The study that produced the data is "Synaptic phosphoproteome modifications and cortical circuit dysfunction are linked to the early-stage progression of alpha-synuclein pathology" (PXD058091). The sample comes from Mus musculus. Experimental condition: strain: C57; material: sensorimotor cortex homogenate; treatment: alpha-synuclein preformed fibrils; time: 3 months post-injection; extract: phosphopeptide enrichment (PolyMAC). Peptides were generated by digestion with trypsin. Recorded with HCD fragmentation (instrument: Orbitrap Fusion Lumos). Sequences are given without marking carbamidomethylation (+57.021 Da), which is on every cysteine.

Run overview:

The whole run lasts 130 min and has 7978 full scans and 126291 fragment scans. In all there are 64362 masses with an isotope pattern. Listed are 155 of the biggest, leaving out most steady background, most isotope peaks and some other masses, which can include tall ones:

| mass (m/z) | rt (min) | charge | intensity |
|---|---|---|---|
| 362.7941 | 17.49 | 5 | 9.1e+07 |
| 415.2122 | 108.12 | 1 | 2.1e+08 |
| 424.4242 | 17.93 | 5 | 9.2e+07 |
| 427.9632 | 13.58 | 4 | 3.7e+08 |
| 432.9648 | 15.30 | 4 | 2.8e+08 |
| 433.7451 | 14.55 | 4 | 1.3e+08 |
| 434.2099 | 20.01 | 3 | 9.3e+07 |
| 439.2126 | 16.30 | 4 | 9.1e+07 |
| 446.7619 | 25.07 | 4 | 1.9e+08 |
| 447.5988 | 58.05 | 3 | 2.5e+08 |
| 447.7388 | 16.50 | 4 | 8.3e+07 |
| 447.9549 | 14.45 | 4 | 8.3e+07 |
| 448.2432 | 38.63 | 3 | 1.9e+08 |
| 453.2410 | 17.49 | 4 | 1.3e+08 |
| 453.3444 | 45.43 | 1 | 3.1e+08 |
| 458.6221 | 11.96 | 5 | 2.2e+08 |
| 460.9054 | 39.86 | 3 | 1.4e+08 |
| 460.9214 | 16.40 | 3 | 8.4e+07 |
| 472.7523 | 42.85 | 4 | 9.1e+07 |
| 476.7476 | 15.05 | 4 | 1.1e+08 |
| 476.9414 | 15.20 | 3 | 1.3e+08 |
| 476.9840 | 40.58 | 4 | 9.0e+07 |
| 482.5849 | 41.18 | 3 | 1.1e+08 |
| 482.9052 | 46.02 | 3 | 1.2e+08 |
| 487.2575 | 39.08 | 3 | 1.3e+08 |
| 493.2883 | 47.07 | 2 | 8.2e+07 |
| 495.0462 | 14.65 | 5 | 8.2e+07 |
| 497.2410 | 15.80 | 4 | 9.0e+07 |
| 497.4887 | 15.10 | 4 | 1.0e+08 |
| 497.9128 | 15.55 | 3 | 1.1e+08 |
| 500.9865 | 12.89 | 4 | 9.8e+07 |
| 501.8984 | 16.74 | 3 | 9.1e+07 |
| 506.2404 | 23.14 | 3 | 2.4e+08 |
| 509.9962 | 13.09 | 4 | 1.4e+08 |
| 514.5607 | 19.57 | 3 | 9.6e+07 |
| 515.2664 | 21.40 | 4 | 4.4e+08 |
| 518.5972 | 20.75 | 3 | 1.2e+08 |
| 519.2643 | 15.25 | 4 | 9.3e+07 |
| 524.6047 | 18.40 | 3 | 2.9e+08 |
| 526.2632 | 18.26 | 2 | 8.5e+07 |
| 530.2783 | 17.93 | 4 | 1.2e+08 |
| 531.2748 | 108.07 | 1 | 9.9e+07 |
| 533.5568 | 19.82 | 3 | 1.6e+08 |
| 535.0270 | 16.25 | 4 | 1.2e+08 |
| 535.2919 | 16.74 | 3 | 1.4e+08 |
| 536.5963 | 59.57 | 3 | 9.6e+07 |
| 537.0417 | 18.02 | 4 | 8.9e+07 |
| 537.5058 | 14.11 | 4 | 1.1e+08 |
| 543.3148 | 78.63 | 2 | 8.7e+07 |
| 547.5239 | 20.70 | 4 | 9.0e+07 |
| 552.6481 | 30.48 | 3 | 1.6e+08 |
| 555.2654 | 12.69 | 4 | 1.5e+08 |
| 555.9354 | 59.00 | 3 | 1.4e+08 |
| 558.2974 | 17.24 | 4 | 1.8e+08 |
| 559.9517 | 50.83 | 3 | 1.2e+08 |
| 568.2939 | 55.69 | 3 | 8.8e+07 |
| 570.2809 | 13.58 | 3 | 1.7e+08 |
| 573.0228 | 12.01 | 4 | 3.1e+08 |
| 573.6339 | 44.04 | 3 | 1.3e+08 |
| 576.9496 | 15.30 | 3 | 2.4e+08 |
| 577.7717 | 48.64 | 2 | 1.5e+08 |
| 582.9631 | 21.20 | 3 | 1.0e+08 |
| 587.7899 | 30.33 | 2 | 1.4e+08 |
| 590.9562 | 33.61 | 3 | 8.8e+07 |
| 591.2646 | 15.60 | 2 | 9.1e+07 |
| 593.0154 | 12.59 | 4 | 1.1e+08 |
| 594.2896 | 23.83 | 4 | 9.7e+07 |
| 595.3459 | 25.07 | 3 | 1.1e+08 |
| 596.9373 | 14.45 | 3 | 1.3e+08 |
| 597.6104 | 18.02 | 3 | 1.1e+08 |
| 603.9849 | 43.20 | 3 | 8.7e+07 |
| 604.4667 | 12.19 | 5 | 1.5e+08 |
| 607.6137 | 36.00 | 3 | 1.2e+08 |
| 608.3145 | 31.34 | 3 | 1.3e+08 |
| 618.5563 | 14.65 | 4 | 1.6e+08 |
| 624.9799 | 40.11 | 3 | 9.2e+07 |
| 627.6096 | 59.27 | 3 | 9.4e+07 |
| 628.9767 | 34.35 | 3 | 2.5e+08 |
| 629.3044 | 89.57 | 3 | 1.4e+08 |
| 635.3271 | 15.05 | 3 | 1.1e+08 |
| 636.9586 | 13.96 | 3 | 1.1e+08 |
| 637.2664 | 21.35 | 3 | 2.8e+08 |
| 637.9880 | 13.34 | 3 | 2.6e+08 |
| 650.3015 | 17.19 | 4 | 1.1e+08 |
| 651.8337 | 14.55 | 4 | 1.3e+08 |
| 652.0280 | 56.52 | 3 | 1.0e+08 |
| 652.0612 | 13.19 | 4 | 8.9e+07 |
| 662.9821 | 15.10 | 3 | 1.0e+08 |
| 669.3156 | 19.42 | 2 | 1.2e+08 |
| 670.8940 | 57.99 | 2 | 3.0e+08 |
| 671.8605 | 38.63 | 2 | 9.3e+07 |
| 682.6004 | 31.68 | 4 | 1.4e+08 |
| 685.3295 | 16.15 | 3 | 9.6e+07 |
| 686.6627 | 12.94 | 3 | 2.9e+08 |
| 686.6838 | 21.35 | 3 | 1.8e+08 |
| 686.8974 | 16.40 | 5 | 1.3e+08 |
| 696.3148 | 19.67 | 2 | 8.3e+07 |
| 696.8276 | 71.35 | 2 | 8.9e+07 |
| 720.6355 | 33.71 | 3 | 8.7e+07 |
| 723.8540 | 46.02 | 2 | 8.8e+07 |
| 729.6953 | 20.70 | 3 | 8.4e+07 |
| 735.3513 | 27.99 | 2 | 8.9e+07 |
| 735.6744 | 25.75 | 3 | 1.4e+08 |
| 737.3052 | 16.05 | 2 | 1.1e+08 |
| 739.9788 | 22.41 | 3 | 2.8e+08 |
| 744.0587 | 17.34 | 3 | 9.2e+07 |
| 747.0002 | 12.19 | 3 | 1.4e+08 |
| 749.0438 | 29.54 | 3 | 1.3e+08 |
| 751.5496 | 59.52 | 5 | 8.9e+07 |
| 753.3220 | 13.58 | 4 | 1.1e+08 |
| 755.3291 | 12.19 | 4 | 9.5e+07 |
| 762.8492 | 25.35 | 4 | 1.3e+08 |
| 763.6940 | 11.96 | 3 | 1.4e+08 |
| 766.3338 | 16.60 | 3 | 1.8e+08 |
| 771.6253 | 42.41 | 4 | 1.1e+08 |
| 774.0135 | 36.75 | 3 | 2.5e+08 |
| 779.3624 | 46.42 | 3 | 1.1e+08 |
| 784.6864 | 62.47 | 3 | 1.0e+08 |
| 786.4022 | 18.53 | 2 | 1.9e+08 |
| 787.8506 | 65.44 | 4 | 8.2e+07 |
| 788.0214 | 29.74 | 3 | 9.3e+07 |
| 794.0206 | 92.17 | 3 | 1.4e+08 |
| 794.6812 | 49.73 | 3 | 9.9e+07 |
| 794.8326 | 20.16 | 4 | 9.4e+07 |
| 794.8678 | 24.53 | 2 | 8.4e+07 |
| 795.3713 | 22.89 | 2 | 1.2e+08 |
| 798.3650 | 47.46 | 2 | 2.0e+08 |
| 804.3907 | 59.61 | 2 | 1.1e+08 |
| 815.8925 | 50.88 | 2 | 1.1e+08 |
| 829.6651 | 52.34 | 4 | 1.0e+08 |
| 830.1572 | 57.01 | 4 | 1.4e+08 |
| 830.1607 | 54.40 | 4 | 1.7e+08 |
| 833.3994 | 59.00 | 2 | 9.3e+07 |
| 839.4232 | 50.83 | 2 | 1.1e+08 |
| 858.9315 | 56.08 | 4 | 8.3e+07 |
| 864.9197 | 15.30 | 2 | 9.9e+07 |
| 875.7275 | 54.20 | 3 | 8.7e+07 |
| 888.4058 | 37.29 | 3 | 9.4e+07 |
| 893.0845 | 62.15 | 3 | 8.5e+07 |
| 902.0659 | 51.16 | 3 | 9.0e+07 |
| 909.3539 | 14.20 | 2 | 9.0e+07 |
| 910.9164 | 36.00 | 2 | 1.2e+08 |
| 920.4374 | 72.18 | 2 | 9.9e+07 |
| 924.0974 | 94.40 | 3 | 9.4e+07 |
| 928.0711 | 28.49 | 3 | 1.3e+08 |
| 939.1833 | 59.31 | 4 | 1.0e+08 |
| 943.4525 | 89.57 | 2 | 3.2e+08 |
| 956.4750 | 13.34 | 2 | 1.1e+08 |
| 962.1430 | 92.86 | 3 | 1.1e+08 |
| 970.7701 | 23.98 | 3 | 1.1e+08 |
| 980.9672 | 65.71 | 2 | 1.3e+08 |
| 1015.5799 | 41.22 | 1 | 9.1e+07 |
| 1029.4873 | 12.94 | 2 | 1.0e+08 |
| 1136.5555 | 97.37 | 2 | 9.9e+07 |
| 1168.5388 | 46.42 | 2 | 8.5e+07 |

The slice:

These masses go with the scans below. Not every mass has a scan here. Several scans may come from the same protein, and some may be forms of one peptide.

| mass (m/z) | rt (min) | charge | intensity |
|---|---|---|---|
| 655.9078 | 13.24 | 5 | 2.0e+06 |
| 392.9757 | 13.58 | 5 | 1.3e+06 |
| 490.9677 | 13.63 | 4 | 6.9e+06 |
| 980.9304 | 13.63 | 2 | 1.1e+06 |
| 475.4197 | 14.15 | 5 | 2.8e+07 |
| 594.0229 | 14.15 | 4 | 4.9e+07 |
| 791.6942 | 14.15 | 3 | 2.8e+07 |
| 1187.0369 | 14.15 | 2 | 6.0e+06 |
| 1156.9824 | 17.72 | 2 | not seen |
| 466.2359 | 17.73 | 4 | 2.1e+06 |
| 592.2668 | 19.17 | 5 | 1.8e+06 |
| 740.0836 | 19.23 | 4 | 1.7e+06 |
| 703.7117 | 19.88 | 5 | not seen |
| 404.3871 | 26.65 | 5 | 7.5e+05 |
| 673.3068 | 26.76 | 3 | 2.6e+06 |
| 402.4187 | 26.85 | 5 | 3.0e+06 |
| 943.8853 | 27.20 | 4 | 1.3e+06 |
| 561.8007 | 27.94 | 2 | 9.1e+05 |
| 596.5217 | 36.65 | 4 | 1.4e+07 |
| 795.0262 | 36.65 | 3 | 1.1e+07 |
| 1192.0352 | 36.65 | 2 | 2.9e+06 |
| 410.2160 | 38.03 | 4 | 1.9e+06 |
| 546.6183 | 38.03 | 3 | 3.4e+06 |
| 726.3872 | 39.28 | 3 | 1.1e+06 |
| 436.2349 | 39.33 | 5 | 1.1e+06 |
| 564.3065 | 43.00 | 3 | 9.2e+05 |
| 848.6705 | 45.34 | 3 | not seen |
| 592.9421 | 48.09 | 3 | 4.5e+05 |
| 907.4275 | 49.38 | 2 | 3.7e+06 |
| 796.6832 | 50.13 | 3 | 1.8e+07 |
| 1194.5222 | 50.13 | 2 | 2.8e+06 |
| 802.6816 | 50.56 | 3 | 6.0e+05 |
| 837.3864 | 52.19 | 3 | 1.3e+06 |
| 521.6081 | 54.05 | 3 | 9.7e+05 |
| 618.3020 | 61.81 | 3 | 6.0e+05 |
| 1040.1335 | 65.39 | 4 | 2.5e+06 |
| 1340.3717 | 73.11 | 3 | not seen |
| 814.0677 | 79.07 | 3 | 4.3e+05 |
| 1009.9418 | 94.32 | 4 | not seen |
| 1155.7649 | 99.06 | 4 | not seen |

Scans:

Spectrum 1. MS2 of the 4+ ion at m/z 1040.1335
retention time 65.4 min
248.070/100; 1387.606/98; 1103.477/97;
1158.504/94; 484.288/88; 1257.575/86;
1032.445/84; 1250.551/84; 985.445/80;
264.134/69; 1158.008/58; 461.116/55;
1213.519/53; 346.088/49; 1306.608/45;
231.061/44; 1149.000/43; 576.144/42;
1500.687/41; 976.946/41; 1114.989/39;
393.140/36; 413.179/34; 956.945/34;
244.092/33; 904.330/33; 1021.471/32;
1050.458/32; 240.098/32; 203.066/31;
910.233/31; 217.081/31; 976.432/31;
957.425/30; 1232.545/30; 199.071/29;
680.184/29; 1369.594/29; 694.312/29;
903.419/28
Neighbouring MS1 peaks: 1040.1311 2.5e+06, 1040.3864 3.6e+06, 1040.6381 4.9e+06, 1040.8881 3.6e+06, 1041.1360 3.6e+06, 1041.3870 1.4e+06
Best hit: SCSDDDDDDDDDDTEQSEEGPEWLHFASCGEDHTVK (confidence 90%)
Protein: Elongator complex protein 2 (Elp2, Q91WG4)
Assigned peaks:
248.070 b2
1387.606 y12
1103.477 y10
1158.504 y20++ isotope
484.288 y4
1032.445 y9
1250.551 y11
985.445 y17++
1158.008 y20++
461.116 int DDDD
1213.519 y21-NH3++
346.088 int DDD
231.061 int DD
1149.000 y20-H2O++
1500.687 y13
976.946 y17-NH3++
413.179 int PEW
956.945 y16++
203.066 int SD
910.233 b8
217.081 int DT
976.432 y17-H2O++
1232.545 y11-H2O
199.071 int DT-H2O
680.184 b6
1369.594 y12-H2O
694.312 y12++

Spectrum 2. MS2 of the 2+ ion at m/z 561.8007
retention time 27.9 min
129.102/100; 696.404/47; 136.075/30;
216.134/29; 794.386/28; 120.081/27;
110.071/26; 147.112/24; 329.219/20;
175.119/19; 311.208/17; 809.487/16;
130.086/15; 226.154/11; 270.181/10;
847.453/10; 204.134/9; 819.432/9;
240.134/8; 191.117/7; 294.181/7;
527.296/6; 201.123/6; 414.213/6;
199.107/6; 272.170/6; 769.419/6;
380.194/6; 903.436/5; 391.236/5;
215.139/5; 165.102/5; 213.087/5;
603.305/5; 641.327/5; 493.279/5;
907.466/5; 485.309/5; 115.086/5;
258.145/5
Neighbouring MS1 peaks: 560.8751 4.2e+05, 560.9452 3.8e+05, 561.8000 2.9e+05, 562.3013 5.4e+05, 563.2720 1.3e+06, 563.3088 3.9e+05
Best hit: SKLPNS(ph)VLGK (confidence 99%)
Protein: EH domain-containing protein 3 (Ehd3, Q9QXY6) (or a close relative)
Assigned peaks:
129.102 y1-H2O
696.404 y7-H3PO4
216.134 b2
794.386 y7
147.112 y1
329.219 b3
311.208 b3-H2O
809.487 y8-H3PO4
130.086 y1-NH3
270.181 int VLG
204.134 y2
199.107 b2-NH3
907.466 y8
485.309 y5-H3PO4

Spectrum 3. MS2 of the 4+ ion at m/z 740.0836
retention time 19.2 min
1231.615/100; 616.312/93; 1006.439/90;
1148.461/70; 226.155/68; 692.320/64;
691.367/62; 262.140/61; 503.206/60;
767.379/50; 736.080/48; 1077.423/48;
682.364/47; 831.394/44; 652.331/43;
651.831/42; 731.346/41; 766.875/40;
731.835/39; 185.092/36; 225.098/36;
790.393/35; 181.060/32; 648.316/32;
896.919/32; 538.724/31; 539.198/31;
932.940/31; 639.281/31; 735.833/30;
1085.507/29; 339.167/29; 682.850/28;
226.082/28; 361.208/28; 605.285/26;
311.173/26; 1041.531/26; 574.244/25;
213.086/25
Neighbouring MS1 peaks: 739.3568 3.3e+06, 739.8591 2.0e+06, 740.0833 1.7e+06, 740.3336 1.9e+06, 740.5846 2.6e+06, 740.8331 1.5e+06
Best hit: QNLEGDHNDAAMETEAPKSEGKEDVDK (confidence 90%)
Protein: Heat shock 70 kDa protein 4L (Hspa4l, P48722)
Assigned peaks:
1231.615 y11
616.312 y11++
1148.461 b11-NH3
226.155 int PK
262.140 y2
503.206 b9-H2O++
767.379 y14++ isotope
1077.423 b10-NH3
831.394 y15++
652.331 y12++ isotope
651.831 y12++
766.875 y14++
225.098 b2-H2O
790.393 y7
896.919 y16++
538.724 b10-H2O++
339.167 b3-NH3
226.082 b2-NH3
361.208 y3
574.244 b11-H2O++

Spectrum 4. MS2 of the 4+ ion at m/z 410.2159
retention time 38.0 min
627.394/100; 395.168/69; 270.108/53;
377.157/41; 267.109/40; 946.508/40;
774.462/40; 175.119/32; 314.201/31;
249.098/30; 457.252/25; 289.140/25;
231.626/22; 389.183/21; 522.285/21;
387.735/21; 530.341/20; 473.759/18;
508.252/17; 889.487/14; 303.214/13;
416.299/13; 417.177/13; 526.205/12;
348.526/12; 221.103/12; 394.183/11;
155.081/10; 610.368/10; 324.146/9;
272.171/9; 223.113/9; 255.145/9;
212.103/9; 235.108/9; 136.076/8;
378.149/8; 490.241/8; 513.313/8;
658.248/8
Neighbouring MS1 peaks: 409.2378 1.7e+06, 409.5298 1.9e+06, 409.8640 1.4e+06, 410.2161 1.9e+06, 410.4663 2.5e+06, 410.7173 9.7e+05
Best hit: EHQISPGDFPNLKR (confidence 99%)
Protein: EH domain-containing protein 3 (Ehd3, Q9QXY6)
Assigned peaks:
627.394 y5
395.168 b3
270.108 int PGD
377.157 b3-H2O
267.109 b2
946.508 y8
774.462 y6
175.119 y1
314.201 y5++
249.098 b2-H2O
289.140 b5-H2O++
522.285 y9++
387.735 y6++
530.341 y4
473.759 y8++
508.252 b4
889.487 y7
303.214 y2
416.299 y3
417.177 int PGDF
348.526 y9+++
155.081 int PG
610.368 y5-NH3
212.103 int PN
490.241 b4-H2O
513.313 y4-NH3

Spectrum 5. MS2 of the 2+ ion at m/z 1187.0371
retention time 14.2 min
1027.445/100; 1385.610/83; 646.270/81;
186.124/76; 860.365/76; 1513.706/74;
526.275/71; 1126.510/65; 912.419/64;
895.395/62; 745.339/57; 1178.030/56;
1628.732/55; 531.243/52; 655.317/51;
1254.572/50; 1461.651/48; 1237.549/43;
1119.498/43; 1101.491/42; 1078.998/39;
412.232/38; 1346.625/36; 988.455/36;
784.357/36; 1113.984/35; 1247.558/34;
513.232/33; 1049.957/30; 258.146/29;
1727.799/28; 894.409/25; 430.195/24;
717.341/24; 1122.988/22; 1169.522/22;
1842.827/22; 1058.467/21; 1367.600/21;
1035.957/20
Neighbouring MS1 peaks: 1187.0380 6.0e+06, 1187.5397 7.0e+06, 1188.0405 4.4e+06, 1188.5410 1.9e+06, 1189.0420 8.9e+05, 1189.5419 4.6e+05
Best hit: SEGKEDVDKMQVDQEEGGHQK (confidence 99%)
Protein: Heat shock 70 kDa protein 4L (Hspa4l, P48722)
Assigned peaks:
1027.445 y9
1385.610 y12
646.270 b6
186.124 int GK
860.365 b8
1513.706 y13
526.275 y5
1126.510 y10
912.419 y8
895.395 y8-NH3
745.339 b7
1178.030 precursor-H2O++
1628.732 y14
531.243 b5
655.317 y6
1254.572 y11
1461.651 b13
1237.549 y11-NH3
1119.498 b10
1101.491 b10-H2O
1078.998 y19++
412.232 y3
1346.625 b12
988.455 b9
784.357 y7
1113.984 b20++
1247.558 b11
513.232 b5-H2O
1049.957 b19++
258.146 y2-NH3
1727.799 y15
894.409 y8-H2O
430.195 int GKED
717.341 a7
1842.827 y16
1367.600 y12-H2O

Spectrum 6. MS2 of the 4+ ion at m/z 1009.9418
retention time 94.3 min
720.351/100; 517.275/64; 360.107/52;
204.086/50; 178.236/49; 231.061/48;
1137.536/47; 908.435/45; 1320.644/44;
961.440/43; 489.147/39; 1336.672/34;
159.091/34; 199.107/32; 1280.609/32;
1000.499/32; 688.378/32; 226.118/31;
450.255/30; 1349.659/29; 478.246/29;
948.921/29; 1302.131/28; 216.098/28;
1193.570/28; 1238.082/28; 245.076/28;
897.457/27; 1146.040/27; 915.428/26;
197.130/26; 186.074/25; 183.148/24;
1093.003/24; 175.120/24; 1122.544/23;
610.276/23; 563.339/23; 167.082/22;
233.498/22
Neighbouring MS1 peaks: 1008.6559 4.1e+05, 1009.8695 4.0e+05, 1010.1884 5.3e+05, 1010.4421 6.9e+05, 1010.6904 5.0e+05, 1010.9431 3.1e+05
Best hit: not identified

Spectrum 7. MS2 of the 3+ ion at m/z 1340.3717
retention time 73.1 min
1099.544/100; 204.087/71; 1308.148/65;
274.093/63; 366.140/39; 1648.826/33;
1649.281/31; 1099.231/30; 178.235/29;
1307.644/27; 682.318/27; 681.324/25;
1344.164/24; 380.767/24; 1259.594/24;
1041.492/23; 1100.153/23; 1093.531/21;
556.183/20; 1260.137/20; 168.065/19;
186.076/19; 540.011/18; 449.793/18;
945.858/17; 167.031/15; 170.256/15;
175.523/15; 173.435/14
Best hit: no reliable match

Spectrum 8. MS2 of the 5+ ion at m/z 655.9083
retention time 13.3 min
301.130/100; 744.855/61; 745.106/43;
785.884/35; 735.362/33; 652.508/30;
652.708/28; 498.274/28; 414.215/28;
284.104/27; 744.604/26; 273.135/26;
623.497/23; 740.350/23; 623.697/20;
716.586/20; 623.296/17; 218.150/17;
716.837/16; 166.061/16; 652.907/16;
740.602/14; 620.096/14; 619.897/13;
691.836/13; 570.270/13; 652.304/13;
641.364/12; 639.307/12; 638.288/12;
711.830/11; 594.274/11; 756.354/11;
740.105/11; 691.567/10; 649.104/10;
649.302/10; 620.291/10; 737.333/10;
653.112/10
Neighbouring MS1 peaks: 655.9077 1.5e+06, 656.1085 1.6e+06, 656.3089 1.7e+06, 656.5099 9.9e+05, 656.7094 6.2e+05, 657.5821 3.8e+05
Best hit: YHLVDKEHDSAEGSHTSGQSN(deam)GRDHQALAK (confidence 60%)
Protein: Protein argonaute-2 (Ago2, Q8CJG0), if the peptide is right
Assigned peaks:
301.130 b2
785.884 y15++
735.362 y14++
652.508 precursor-NH3^5
652.708 precursor-NH3^5 isotope
498.274 y9++
414.215 b3
273.135 a2
623.497 y29^5 isotope
623.697 y29^5 2nd isotope
623.296 y29^5
218.150 y2
652.907 precursor-NH3^5 2nd isotope
652.304 precursor-H2O^5
639.307 b11-H2O++
653.112 precursor-NH3^5 3rd isotope

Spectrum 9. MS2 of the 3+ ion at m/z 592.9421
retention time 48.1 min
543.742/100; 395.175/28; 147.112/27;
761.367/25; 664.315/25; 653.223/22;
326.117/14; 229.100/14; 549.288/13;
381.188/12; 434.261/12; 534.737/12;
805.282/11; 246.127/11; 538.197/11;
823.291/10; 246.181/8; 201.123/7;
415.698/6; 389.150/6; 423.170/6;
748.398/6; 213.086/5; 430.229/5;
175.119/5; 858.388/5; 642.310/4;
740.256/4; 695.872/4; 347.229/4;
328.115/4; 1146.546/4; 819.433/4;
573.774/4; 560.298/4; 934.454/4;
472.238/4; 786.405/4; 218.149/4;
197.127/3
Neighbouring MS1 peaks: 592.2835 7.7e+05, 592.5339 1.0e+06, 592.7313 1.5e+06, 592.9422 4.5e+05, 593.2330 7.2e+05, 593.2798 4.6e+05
Best hit: CIDLEPDN(deam)ATTYVHK (confidence 80%)
Protein: Mitochondrial import receptor subunit TOM70 (Tomm70, Q9CZW5), if the peptide is right
Assigned peaks:
147.112 y1
246.127 a2
389.150 b3
748.398 y6
1146.546 y10
819.433 y7
573.774 y10++
934.454 y8

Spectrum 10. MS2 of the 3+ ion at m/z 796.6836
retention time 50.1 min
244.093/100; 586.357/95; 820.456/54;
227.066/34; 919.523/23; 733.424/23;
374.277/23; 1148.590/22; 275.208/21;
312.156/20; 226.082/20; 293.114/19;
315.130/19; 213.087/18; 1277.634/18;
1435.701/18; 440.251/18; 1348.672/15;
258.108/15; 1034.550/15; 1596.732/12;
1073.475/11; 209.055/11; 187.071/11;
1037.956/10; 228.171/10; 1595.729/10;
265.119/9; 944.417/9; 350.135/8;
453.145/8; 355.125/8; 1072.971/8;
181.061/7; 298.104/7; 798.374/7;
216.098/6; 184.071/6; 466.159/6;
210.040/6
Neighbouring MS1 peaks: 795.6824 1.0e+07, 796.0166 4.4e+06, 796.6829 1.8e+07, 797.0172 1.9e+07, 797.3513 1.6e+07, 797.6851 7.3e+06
Best hit: DQAGEYECSAENDVSFPDVKK (confidence 99%)
Protein: Neuronal growth regulator 1 (Negr1, Q80Z24)
Assigned peaks:
244.093 b2
586.357 y5
820.456 y7
227.066 b2-NH3
919.523 y8
733.424 y6
374.277 y3
1148.590 y10
275.208 y2
312.156 int PDV
226.082 b2-H2O
293.114 int EY
315.130 b3
213.087 int PD
1277.634 y11
1435.701 y13
440.251 int PDVK
1348.672 y12
258.108 int AGE
1034.550 y9
1596.732 y14 isotope
1073.475 y19++ isotope
187.071 int GE
228.171 int VK
1595.729 y14
265.119 int EY-CO
944.417 y16++
350.135 int GEY
453.145 int YEC
355.125 b4-NH3
1072.971 y19++
298.104 b3-NH3
798.374 y14++
216.098 a2

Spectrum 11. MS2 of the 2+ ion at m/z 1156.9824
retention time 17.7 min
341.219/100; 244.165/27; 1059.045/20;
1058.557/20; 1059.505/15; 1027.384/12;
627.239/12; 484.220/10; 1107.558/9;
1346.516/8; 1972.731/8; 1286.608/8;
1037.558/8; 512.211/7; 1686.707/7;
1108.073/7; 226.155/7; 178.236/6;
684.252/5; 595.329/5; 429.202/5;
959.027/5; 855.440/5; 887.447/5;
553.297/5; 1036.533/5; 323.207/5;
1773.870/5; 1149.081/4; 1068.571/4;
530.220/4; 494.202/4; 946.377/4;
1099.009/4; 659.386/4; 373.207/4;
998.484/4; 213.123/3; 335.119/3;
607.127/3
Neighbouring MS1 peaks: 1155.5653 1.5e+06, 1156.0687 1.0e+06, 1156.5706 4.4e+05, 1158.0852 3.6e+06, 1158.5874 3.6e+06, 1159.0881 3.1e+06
Best hit: TGSEHN(deam)GPMDGQSGSETSPDPPK (confidence 90%)
Protein: Heat shock 70 kDa protein 4L (Hspa4l, P48722)
Assigned peaks:
341.219 y3
244.165 y2
1027.384 b10
627.239 b6
1972.731 b20
1286.608 y13
512.211 b5
1686.707 y17
226.155 y2-H2O
684.252 b7
553.297 y5
323.207 y3-H2O
494.202 b5-H2O

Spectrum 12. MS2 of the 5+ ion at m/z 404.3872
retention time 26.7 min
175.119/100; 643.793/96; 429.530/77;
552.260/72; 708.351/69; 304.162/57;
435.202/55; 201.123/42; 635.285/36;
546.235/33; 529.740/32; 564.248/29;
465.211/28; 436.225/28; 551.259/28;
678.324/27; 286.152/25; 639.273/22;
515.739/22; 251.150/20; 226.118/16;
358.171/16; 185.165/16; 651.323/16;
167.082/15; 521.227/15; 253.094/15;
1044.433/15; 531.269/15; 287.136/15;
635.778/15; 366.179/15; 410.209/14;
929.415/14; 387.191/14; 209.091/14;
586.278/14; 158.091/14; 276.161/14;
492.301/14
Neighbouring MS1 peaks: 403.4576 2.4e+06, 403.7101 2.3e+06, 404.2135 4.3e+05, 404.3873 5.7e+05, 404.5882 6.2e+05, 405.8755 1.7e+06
Best hit: NKDERYDHLDPAEMER (confidence 99%)
Protein: Heat shock 70 kDa protein 4L (Hspa4l, P48722)
Assigned peaks:
175.119 y1
643.793 b10++
429.530 b10+++
304.162 y2
435.202 y3
635.285 y5
546.235 y4-H2O
529.740 b8++
564.248 y4
286.152 y2-H2O
251.150 int HL
226.118 b2-NH3
358.171 b3
521.227 b8-NH3++
253.094 int DH
287.136 y2-NH3
366.179 int DHL
586.278 b9++
158.091 y1-NH3

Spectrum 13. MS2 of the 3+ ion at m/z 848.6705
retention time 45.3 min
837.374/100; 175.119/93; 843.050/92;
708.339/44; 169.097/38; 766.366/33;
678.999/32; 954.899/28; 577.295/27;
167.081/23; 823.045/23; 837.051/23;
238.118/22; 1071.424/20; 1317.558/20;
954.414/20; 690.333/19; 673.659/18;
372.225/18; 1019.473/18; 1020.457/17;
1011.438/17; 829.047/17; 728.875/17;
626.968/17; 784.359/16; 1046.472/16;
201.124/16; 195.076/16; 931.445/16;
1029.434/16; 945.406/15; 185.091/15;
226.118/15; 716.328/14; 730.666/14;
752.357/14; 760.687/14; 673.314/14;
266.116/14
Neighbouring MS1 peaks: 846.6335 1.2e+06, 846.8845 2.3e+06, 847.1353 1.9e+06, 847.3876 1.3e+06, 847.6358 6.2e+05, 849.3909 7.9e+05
Best hit: AS(ph)PALGSGHHDGSGDS(ph)LEMSSLDR via the M+1 peak (confidence 40%) / ASPALGS(ph)GHHDGSGDS(ph)LEMSSLDR via the M+1 peak (confidence 20%) / ASPALGSGHHDGS(ph)GDS(ph)LEMSSLDR via the M+1 peak (confidence 15%) / AS(ph)PALGS(ph)GHHDGSGDSLEMSSLDR via the M+1 peak (confidence 5%)
The site of the modification is ambiguous.
Protein: Mitochondrial import receptor subunit TOM70 (Tomm70, Q9CZW5), if the peptide is right
Assigned peaks (best match):
837.374 y7
175.119 y1
708.339 y6
577.295 y5
238.118 b3-H3PO4
690.333 y6-H2O
1019.473 y9-H3PO4

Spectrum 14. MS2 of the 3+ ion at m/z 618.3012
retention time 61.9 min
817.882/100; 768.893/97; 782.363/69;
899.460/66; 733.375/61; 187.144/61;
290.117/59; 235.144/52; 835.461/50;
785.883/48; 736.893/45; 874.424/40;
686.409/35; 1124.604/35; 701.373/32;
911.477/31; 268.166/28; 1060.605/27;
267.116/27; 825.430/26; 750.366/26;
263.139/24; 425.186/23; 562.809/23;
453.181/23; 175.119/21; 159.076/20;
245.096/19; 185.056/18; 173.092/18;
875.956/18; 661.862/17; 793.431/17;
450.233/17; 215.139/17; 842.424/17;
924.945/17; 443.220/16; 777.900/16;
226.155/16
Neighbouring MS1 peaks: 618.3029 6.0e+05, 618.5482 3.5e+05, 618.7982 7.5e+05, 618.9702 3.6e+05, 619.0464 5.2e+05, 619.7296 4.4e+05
Best hit: DDNGEATDHLVPTILDK (confidence 60%)
Protein: Glycoprotein endo-alpha-1,2-mannosidase (Manea, Q6NXH2), if the peptide is right
Assigned peaks:
686.409 y6
661.862 y12++

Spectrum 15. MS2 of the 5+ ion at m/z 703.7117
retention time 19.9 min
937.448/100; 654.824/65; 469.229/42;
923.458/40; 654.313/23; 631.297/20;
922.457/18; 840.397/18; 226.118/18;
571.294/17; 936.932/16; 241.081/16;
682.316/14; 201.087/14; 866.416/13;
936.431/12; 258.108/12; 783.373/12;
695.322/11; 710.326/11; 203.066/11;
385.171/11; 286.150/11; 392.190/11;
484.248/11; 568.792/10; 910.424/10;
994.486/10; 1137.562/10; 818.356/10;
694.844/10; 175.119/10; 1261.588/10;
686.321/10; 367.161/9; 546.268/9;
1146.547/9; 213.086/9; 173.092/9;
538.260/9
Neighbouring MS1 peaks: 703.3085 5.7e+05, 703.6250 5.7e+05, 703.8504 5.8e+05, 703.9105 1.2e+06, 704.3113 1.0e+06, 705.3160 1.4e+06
Best hit: SDQEEAEGPQAEEDKPDGQAHETVPGPDSHTAR (confidence 90%)
Protein: Rho guanine nucleotide exchange factor 10-like protein (Arhgef10l, A2AWP8)
Assigned peaks:
937.448 y9
469.229 y9++
840.397 y8
571.294 y5
936.932 y18++ isotope
936.431 y18++
258.108 int AEG
783.373 y7
203.066 b2
286.150 y5++
392.190 y7++
1137.562 y11
175.119 y1
686.321 y6
367.161 int PGPD

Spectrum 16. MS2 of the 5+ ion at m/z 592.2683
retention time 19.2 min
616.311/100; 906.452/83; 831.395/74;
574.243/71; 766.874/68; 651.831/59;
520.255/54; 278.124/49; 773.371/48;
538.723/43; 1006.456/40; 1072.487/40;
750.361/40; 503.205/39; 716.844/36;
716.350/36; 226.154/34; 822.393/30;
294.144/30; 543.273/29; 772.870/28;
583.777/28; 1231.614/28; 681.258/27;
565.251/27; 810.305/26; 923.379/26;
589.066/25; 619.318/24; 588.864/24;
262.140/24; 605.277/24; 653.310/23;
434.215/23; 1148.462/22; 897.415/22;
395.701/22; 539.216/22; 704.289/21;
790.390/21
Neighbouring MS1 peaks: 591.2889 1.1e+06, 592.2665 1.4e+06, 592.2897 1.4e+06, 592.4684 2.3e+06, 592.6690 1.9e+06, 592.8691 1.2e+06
The same neutral mass as scan 3, at another charge and at about the same time. Recurring here: that scan's y2, y7, y11, y11++, y12++, y14++ and y15++.
Best hit: QNLEGDHNDAAMETEAPKSEGKEDVDK (confidence 90%)
Protein: Heat shock 70 kDa protein 4L (Hspa4l, P48722)
Assigned peaks:
616.311 y11++
831.395 y15++
574.243 b11-H2O++
766.874 y14++
651.831 y12++
773.371 y7-NH3
538.723 b10-H2O++
503.205 b9-H2O++
716.350 y13++
226.154 int PK
822.393 y15-H2O++
1231.614 y11
589.066 precursor-NH3^5 isotope
588.864 precursor-NH3^5
262.140 y2
605.277 y5
1148.462 b11-NH3
395.701 y7++
539.216 b10-NH3++
704.289 b13-H2O++
790.390 y7

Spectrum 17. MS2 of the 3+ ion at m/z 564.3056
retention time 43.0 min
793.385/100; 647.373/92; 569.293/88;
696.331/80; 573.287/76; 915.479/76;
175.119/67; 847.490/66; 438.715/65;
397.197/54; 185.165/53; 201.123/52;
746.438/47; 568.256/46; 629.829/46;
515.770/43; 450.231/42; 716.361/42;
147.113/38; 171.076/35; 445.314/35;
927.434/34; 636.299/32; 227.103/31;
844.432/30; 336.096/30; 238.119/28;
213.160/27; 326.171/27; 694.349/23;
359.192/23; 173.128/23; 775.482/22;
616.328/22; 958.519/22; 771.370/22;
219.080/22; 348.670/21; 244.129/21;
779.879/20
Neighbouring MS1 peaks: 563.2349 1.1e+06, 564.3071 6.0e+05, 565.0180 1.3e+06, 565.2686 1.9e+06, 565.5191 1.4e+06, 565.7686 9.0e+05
Best hit: KDPEVFQTVSDGLKK (confidence 99%)
Protein: EH domain-containing protein 3 (Ehd3, Q9QXY6)
Assigned peaks:
647.373 y6
569.293 b5
847.490 y8
746.438 y7
716.361 b6
147.113 y1
445.314 y4
227.103 b2-NH3
326.171 int PEV
958.519 y9-NH3
244.129 b2

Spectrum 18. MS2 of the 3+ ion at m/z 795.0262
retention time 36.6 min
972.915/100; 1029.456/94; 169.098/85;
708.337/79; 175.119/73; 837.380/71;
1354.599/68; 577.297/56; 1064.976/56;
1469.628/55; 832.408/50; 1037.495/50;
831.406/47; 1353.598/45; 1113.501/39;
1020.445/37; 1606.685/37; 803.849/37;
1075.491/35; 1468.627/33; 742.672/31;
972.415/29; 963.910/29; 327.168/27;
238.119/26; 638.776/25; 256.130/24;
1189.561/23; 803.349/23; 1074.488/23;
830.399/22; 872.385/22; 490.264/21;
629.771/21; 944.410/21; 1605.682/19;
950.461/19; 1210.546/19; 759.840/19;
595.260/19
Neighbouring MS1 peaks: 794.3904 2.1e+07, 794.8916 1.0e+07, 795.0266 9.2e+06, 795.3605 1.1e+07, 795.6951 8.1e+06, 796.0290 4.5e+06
Best hit: ASPALGSGHHDGSGDSLEMSSLDR (confidence 99%)
Protein: Mitochondrial import receptor subunit TOM70 (Tomm70, Q9CZW5)
Assigned peaks:
169.098 int PA
708.337 y6
175.119 y1
837.380 y7
1354.599 y13 isotope
577.297 y5
1469.628 y14 isotope
1037.495 y9
1353.598 y13
1020.445 y20-NH3++
1606.685 y15 isotope
803.849 y15++ isotope
1468.627 y14
972.415 y19++
963.910 y19-NH3++
327.168 b4
238.119 b3-H2O
256.130 b3
803.349 y15++
490.264 y4
1605.682 y15
950.461 y8

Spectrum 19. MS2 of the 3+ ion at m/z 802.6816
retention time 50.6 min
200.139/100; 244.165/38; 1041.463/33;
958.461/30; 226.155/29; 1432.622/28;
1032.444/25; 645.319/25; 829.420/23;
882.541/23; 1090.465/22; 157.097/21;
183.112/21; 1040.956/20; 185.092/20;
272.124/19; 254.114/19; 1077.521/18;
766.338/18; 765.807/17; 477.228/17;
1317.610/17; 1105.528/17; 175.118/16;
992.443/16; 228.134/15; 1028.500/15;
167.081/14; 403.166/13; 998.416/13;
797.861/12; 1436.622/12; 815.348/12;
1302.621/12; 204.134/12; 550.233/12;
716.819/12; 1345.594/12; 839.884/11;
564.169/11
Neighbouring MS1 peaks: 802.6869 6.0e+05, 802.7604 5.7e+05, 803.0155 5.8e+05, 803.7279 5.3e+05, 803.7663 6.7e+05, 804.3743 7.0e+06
Best hit: NLPSSMFVSSDDASRS(ph)PASGEGK (confidence 75%) / NLPSSMFVSSDDAS(ph)RSPASGEGK (confidence 15%) / NLPSSMFVSS(ph)DDASRSPASGEGK (confidence 5%)
The site of the modification is ambiguous.
Protein: Lariat debranching enzyme (Dbr1, Q923B1)
Assigned peaks (best match):
200.139 a2
1041.463 y21-H3PO4++ isotope
1432.622 y15-H3PO4
645.319 y7
157.097 int PS-CO
1040.956 y21-H3PO4++
185.092 int PS
272.124 int PSS
254.114 int PSS-H2O
765.807 y15++
477.228 y5
992.443 y20-H3PO4++
228.134 b2
167.081 int PS-H2O
403.166 int PSSM
797.861 b15++
815.348 y16++
204.134 y2
550.233 int PSSMF
716.819 y15-H3PO4++
1345.594 y14-H3PO4
839.884 y17-H3PO4++

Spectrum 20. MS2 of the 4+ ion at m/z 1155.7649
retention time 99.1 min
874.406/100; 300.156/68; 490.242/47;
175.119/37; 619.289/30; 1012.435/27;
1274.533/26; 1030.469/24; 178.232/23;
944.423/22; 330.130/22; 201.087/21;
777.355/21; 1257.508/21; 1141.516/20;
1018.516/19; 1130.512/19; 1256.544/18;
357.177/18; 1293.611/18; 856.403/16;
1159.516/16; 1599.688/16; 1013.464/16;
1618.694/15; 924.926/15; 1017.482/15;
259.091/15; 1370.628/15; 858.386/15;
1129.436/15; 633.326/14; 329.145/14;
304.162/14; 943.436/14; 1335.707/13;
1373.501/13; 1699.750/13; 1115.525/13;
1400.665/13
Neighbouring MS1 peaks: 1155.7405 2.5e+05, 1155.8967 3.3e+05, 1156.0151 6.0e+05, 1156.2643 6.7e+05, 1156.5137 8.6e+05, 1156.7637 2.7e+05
Best hit: not identified

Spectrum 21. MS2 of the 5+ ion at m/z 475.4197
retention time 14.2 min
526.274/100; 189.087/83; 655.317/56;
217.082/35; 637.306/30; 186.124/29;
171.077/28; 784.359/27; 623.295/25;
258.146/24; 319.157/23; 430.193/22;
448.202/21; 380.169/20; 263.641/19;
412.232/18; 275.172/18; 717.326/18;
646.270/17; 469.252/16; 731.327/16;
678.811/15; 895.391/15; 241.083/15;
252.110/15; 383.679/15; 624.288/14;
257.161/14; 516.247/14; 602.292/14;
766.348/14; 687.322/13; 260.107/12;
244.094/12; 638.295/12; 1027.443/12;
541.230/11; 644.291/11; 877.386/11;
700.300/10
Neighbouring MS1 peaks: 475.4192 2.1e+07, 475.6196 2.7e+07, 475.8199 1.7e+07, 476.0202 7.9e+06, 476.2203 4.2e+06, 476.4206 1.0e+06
Same neutral mass as scan 5, at another charge and at about the same time. The peaks in common include scan 5's b6, y3, y5, y6, y7 and y9.
Best hit: SEGKEDVDKMQVDQEEGGHQK (confidence 99%)
Protein: Heat shock 70 kDa protein 4L (Hspa4l, P48722)
Assigned peaks:
526.274 y5
189.087 a2
655.317 y6
217.082 b2
637.306 y6-H2O
186.124 int GK
784.359 y7
258.146 y2-NH3
319.157 y6-H2O++
430.193 int GKED
448.202 y8-NH3++
380.169 int GGHQ
263.641 y5++
412.232 y3
275.172 y2
646.270 b6
469.252 y4
731.327 b13++
895.391 y8-NH3
252.110 int GGH
383.679 y7-H2O++
624.288 b11++
257.161 y2-H2O
766.348 y7-H2O
260.107 int MQ
244.094 int DQ
638.295 y6-NH3
1027.443 y9
700.300 b19+++

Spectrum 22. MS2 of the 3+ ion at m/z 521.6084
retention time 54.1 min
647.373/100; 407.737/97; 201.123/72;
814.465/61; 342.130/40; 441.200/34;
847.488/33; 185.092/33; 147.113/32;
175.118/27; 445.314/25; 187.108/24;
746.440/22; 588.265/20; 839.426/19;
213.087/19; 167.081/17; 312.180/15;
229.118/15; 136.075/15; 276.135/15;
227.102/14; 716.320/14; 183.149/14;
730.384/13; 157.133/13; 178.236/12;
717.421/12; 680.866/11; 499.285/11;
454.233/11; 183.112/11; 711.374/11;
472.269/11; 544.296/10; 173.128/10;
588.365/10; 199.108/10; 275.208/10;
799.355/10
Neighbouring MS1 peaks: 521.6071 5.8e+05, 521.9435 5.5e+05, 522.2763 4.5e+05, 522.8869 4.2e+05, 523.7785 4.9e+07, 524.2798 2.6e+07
Compared with scan 17, this peptide measures about 128.09 Da lighter. Shared peaks include that scan's y1, y4, y6, y7 and y8. Shifted by that mass: that scan's b5 to 441.200 (b4 here), b6 to 588.265 (b5 here).
Best hit: DPEVFQTVSDGLKK (confidence 98%)
Protein: EH domain-containing protein 3 (Ehd3, Q9QXY6)
Assigned peaks:
647.373 y6
201.123 int TV
342.130 b3
441.200 b4
847.488 y8
185.092 a2
147.113 y1
445.314 y4
187.108 int VS
746.440 y7
588.265 b5
213.087 b2
229.118 int EV
276.135 int FQ
227.102 int PE
716.320 b6
183.112 int TV-H2O
173.128 int TV-CO
199.108 int PE-CO
275.208 y2
799.355 b7-H2O

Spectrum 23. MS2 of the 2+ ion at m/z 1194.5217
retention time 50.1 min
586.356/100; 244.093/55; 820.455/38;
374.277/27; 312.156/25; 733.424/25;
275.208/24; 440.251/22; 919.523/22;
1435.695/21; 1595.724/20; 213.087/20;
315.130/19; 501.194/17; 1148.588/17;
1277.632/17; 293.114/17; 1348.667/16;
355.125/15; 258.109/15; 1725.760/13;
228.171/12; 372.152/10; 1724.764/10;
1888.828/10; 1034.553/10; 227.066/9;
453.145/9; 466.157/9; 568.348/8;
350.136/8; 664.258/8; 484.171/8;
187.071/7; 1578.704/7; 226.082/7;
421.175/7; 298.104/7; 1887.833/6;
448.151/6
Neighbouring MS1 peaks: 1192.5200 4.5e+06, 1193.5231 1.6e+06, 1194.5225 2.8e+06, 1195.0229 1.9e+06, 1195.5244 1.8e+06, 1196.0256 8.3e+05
The same neutral mass as scan 10, in a different charge state and at about the same time. Shared peaks include scan 10's y7, y8, y9, y10, y11, y12, y13 and y14.
Best hit: DQAGEYECSAENDVSFPDVKK (confidence 99%)
Protein: Neuronal growth regulator 1 (Negr1, Q80Z24)
Assigned peaks:
586.356 y5
244.093 b2
820.455 y7
374.277 y3
312.156 int PDV
733.424 y6
275.208 y2
440.251 int PDVK
919.523 y8
1435.695 y13
1595.724 y14
213.087 int PD
315.130 b3
501.194 b5
1148.588 y10
1277.632 y11
293.114 int EY
1348.667 y12
355.125 b4-NH3
258.109 int AGE
1725.760 y15 isotope
228.171 int VK
372.152 b4
1724.764 y15
1888.828 y16 isotope
1034.553 y9
227.066 b2-NH3
453.145 int YEC
568.348 y5-H2O
350.136 int GEY
664.258 b6
484.171 b5-NH3
187.071 int GE
1578.704 y14-NH3
226.082 b2-H2O
421.175 int AGEY
298.104 b3-NH3
1887.833 y16
448.151 int ECSA

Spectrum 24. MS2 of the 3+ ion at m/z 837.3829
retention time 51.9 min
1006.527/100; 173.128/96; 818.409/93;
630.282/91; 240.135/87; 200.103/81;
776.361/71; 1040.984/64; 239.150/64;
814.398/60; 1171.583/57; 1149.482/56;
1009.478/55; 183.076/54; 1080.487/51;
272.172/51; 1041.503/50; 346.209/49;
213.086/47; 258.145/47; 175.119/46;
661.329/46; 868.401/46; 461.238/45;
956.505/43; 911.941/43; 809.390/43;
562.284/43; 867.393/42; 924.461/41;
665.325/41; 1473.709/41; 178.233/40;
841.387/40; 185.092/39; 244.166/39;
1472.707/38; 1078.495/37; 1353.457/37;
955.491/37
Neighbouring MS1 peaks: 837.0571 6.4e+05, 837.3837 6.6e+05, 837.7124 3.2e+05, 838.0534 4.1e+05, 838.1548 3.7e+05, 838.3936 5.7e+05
Best hit: KQAFDADPCRFS(ph)PPHLTDAQK via the M+1 peak (confidence 90%)
Protein: Rho GTPase-activating protein 20 (Arhgap20, Q6IFT4)
Assigned peaks:
1006.527 y9
818.409 y14-H3PO4++
240.135 b2-NH3
776.361 b7
239.150 b2-H2O
346.209 y3
258.145 y2-NH3
661.329 b6
461.238 y4
562.284 y5
867.393 y14++

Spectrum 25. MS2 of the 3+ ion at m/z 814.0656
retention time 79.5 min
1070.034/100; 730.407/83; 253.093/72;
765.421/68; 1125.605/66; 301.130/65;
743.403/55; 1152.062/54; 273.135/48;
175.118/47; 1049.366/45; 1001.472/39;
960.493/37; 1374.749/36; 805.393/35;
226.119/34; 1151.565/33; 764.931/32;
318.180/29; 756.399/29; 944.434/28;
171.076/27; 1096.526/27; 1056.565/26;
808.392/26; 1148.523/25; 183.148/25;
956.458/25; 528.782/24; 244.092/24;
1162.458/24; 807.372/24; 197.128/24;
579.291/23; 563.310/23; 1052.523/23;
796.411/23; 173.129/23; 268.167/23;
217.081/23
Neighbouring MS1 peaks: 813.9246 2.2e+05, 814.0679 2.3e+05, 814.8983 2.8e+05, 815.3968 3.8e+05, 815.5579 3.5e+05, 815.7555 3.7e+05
Best hit: not identified

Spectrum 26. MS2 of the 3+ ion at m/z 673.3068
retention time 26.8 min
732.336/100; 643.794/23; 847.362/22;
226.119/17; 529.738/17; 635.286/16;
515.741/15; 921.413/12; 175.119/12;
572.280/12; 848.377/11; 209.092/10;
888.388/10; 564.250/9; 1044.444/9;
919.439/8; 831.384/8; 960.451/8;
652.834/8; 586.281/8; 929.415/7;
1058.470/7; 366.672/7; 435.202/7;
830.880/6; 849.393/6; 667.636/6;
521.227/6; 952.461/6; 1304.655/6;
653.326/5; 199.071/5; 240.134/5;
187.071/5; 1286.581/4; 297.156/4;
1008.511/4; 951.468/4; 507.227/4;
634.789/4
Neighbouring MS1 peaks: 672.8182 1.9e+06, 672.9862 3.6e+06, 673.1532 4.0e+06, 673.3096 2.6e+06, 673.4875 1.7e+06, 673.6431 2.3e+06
Same neutral mass as scan 12, at another charge and at about the same time. Shared peaks include that scan's b8++, b9++, b10++, y1, y3, y4 and y5.
Best hit: NKDERYDHLDPAEMER (confidence 99%)
Protein: Heat shock 70 kDa protein 4L (Hspa4l, P48722)
Assigned peaks:
732.336 y6
643.794 b10++
847.362 y7
226.119 b2-NH3
529.738 b8++
635.286 y5
921.413 b7
175.119 y1
888.388 y14++
564.250 y4
831.384 y13++ isotope
960.451 y8
586.281 b9++
1058.470 b8
366.672 y6++
435.202 y3
830.880 y13++
667.636 precursor-NH3+++
521.227 b8-NH3++
1286.581 b10
634.789 b10-H2O++

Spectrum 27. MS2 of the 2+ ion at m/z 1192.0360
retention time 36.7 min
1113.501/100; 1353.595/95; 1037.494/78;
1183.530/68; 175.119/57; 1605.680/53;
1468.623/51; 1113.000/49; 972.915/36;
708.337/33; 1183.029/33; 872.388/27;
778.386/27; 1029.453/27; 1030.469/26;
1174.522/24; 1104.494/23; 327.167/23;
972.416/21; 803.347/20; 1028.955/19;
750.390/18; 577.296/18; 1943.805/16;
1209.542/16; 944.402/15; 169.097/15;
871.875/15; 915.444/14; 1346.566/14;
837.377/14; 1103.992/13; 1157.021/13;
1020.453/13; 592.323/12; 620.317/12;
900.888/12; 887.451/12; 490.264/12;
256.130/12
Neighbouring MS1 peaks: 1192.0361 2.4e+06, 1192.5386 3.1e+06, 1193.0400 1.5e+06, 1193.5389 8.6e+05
Same neutral mass as scan 18, in a different charge state and at about the same time. The peaks in common include scan 18's y6, y7, y9, y13, y14, y15, y15++ and y19++.
Best hit: ASPALGSGHHDGSGDSLEMSSLDR (confidence 99%)
Protein: Mitochondrial import receptor subunit TOM70 (Tomm70, Q9CZW5)
Assigned peaks:
1113.501 y22++ isotope
1353.595 y13
1037.494 y9
1183.530 precursor-NH3++
175.119 y1
1605.680 y15
1468.623 y14
1113.000 y22++
972.915 y19++ isotope
708.337 y6
1183.029 precursor-H2O++
778.386 b9
1029.453 y20++ isotope
1030.469 b11
1174.522 b13
1104.494 y22-NH3++
327.167 b4
972.416 y19++
803.347 y15++
1028.955 y20++
750.390 a9
577.296 y5
1943.805 y19
1209.542 y11
169.097 int PA
871.875 y16++
915.444 b10
1346.566 b15
837.377 y7
1103.992 y22-H2O++
887.451 a10
490.264 y4
256.130 b3

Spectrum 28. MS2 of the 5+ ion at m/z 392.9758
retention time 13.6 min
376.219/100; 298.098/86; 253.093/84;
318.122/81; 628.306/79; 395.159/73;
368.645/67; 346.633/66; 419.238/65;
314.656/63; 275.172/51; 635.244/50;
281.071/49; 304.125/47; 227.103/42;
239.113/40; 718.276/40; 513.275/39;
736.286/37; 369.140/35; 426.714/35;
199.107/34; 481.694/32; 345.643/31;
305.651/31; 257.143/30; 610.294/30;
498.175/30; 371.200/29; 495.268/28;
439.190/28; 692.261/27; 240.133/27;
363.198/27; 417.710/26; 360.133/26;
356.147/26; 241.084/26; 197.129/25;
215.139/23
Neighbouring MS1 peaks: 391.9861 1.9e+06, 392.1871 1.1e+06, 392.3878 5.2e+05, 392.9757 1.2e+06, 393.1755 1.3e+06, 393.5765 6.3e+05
Best hit: CHAEHTPEEEIDHTGAK (confidence 99%)
Protein: Heat shock 70 kDa protein 4L (Hspa4l, P48722)
Assigned peaks:
376.219 y4
298.098 b2
253.093 int DH
318.122 b5++
628.306 y6
368.645 b6++
314.656 y6++
275.172 y3
635.244 b5
227.103 int PE
239.113 int HT
718.276 b6-H2O
513.275 y5
736.286 b6
369.140 b3
426.714 y8-H2O++
199.107 int TP
481.694 b8++
305.651 y6-H2O++
257.143 y5++
610.294 y6-H2O
498.175 b4
371.200 y7++
495.268 y5-H2O
356.147 int PEE

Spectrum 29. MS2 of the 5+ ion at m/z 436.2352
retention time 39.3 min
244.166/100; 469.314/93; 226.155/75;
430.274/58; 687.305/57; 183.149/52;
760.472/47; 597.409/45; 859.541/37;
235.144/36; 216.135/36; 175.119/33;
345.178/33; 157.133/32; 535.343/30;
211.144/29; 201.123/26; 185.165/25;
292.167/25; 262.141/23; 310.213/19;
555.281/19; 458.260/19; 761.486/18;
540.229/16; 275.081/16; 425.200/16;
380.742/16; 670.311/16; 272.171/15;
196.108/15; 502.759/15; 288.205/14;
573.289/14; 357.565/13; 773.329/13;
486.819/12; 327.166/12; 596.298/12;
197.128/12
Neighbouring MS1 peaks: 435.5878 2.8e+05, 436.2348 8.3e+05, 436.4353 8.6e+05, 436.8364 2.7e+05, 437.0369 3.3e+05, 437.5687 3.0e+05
Best hit: SKELDNFCNPIVYKPKPK (confidence 99%)
Protein: Heat shock 70 kDa protein 4L (Hspa4l, P48722)
Assigned peaks:
244.166 y2
469.314 y4
226.155 y2-H2O
430.274 y7++
183.149 int PI-CO
760.472 y6
597.409 y5
859.541 y7
216.135 b2
345.178 b3
535.343 y9++
211.144 int PI
292.167 int YK
310.213 int PIV
555.281 b5-H2O
458.260 b4
275.081 int CN
380.742 y6++
670.311 b6-NH3
573.289 b5
486.819 y8++
327.166 b3-H2O

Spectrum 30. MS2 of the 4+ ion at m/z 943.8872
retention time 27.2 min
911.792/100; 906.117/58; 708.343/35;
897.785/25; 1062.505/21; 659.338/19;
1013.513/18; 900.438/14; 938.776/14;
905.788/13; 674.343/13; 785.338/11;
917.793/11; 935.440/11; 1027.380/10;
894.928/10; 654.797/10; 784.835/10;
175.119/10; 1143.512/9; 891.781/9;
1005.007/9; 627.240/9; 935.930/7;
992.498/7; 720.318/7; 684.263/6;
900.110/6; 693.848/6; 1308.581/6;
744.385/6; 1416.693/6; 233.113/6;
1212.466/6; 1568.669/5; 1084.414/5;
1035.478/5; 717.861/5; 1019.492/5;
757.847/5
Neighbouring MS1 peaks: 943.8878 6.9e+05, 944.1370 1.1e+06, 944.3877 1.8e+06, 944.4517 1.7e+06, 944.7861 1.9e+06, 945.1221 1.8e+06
Compared with scan 11, the neutral mass is about 1459.57 Da heavier. Recurring here: scan 11's b6, b7 and b10.
Best hit: TGSEHN(deam)GPMDGQSGSETSPDPPKGSSQHTDSGEMEVD (confidence 55%)
Protein: Heat shock 70 kDa protein 4L (Hspa4l, P48722), if the peptide is right
Assigned peaks:
1027.380 b10
627.240 b6
684.263 b7
233.113 y2
1212.466 b12
1084.414 b11

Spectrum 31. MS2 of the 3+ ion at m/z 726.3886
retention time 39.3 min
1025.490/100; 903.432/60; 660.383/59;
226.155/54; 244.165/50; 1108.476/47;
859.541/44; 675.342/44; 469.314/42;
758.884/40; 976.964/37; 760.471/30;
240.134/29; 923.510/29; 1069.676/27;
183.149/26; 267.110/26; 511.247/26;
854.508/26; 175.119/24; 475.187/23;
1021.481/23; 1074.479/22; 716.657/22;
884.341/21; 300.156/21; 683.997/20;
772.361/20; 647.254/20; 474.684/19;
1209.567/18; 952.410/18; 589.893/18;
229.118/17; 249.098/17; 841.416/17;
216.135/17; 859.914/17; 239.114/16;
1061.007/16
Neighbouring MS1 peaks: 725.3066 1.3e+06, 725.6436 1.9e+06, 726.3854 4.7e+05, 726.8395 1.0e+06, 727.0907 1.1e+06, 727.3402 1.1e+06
Same neutral mass as scan 29, in a different charge state and at about the same time. Recurring here: that scan's b2, y2, y4, y6 and y7.
Best hit: SKELDNFCNPIVYKPKPK (confidence 90%)
Protein: Heat shock 70 kDa protein 4L (Hspa4l, P48722)
Assigned peaks:
226.155 y2-H2O
244.165 y2
1108.476 b9
859.541 y7
469.314 y4
760.471 y6
1069.676 y9
216.135 b2

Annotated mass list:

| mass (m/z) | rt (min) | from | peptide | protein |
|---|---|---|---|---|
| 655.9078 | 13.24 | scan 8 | YHLVDKEHDSAEGSHTSGQSN(deam)GRDHQALAK (uncertain) | Ago2, if the peptide is right |
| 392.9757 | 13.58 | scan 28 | CHAEHTPEEEIDHTGAK | Hspa4l |
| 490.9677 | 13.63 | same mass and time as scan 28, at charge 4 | CHAEHTPEEEIDHTGAK | Hspa4l |
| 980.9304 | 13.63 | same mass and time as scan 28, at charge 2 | CHAEHTPEEEIDHTGAK | Hspa4l |
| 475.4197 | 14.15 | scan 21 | SEGKEDVDKMQVDQEEGGHQK | Hspa4l |
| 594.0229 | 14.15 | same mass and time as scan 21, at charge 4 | SEGKEDVDKMQVDQEEGGHQK | Hspa4l |
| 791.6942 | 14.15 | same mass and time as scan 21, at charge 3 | SEGKEDVDKMQVDQEEGGHQK | Hspa4l |
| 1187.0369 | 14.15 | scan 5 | SEGKEDVDKMQVDQEEGGHQK | Hspa4l |
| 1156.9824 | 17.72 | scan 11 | TGSEHN(deam)GPMDGQSGSETSPDPPK | Hspa4l |
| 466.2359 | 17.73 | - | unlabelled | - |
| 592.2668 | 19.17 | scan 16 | QNLEGDHNDAAMETEAPKSEGKEDVDK | Hspa4l |
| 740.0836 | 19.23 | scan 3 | QNLEGDHNDAAMETEAPKSEGKEDVDK | Hspa4l |
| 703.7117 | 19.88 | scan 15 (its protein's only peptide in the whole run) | SDQEEAEGPQAEEDKPDGQAHETVPGPDSHTAR | Arhgef10l (rests on one peptide) |
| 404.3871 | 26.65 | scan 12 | NKDERYDHLDPAEMER | Hspa4l |
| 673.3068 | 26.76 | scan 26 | NKDERYDHLDPAEMER | Hspa4l |
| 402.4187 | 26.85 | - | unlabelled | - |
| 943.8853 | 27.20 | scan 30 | TGSEHN(deam)GPMDGQSGSETSPDPPKGSSQHTDSGEMEVD (uncertain) | Hspa4l, if the peptide is right |
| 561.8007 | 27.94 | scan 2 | SKLPNS(ph)VLGK | Ehd3 (or a close relative) |
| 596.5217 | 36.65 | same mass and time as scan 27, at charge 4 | ASPALGSGHHDGSGDSLEMSSLDR | Tomm70 |
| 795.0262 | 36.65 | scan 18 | ASPALGSGHHDGSGDSLEMSSLDR | Tomm70 |
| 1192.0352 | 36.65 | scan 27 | ASPALGSGHHDGSGDSLEMSSLDR | Tomm70 |
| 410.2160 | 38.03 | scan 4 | EHQISPGDFPNLKR | Ehd3 |
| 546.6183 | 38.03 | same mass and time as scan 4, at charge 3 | EHQISPGDFPNLKR | Ehd3 |
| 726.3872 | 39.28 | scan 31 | SKELDNFCNPIVYKPKPK | Hspa4l |
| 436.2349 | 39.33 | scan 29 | SKELDNFCNPIVYKPKPK | Hspa4l |
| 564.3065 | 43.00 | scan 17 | KDPEVFQTVSDGLKK | Ehd3 |
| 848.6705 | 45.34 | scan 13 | AS(ph)PALGSGHHDGSGDS(ph)LEMSSLDR via the M+1 peak (only a guess) | Tomm70, if the peptide is right |
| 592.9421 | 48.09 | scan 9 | CIDLEPDN(deam)ATTYVHK (uncertain) | Tomm70, if the peptide is right |
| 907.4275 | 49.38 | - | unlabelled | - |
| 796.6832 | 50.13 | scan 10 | DQAGEYECSAENDVSFPDVKK | Negr1 |
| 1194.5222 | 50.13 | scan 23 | DQAGEYECSAENDVSFPDVKK | Negr1 |
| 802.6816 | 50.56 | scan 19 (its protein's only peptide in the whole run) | NLPSSMFVSSDDASRS(ph)PASGEGK (site uncertain) | Dbr1 (rests on one peptide) |
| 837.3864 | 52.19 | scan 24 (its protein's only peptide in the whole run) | KQAFDADPCRFS(ph)PPHLTDAQK via the M+1 peak | Arhgap20 (rests on one peptide) |
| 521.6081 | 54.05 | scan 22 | DPEVFQTVSDGLKK | Ehd3 |
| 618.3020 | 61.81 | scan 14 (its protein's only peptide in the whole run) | DDNGEATDHLVPTILDK (uncertain) | Manea, if the peptide is right (rests on one peptide) |
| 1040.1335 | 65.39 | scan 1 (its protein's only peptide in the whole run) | SCSDDDDDDDDDDTEQSEEGPEWLHFASCGEDHTVK | Elp2 (rests on one peptide) |
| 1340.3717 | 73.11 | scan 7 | unlabelled | - |
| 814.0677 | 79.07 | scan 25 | unlabelled | - |
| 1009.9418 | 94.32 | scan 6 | unlabelled | - |
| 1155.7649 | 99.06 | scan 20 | unlabelled | - |

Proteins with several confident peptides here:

- Scans 2, 4, 17 and 22: 4 peptides of EH domain-containing protein 3 (Ehd3, Q9QXY6). These scans cover residues 13-27, 345-358 and 474-483 of its 535 residues. 1 of the peptides could also come from a close relative.
- Scans 3, 5, 11, 12, 16, 21, 26, 28, 29 and 31: 6 peptides of Heat shock 70 kDa protein 4L (Hspa4l, P48722). These scans cover residues 501-556, 721-736, 775-792 and 802-824 of its 838 residues. Scan 30 may belong here too.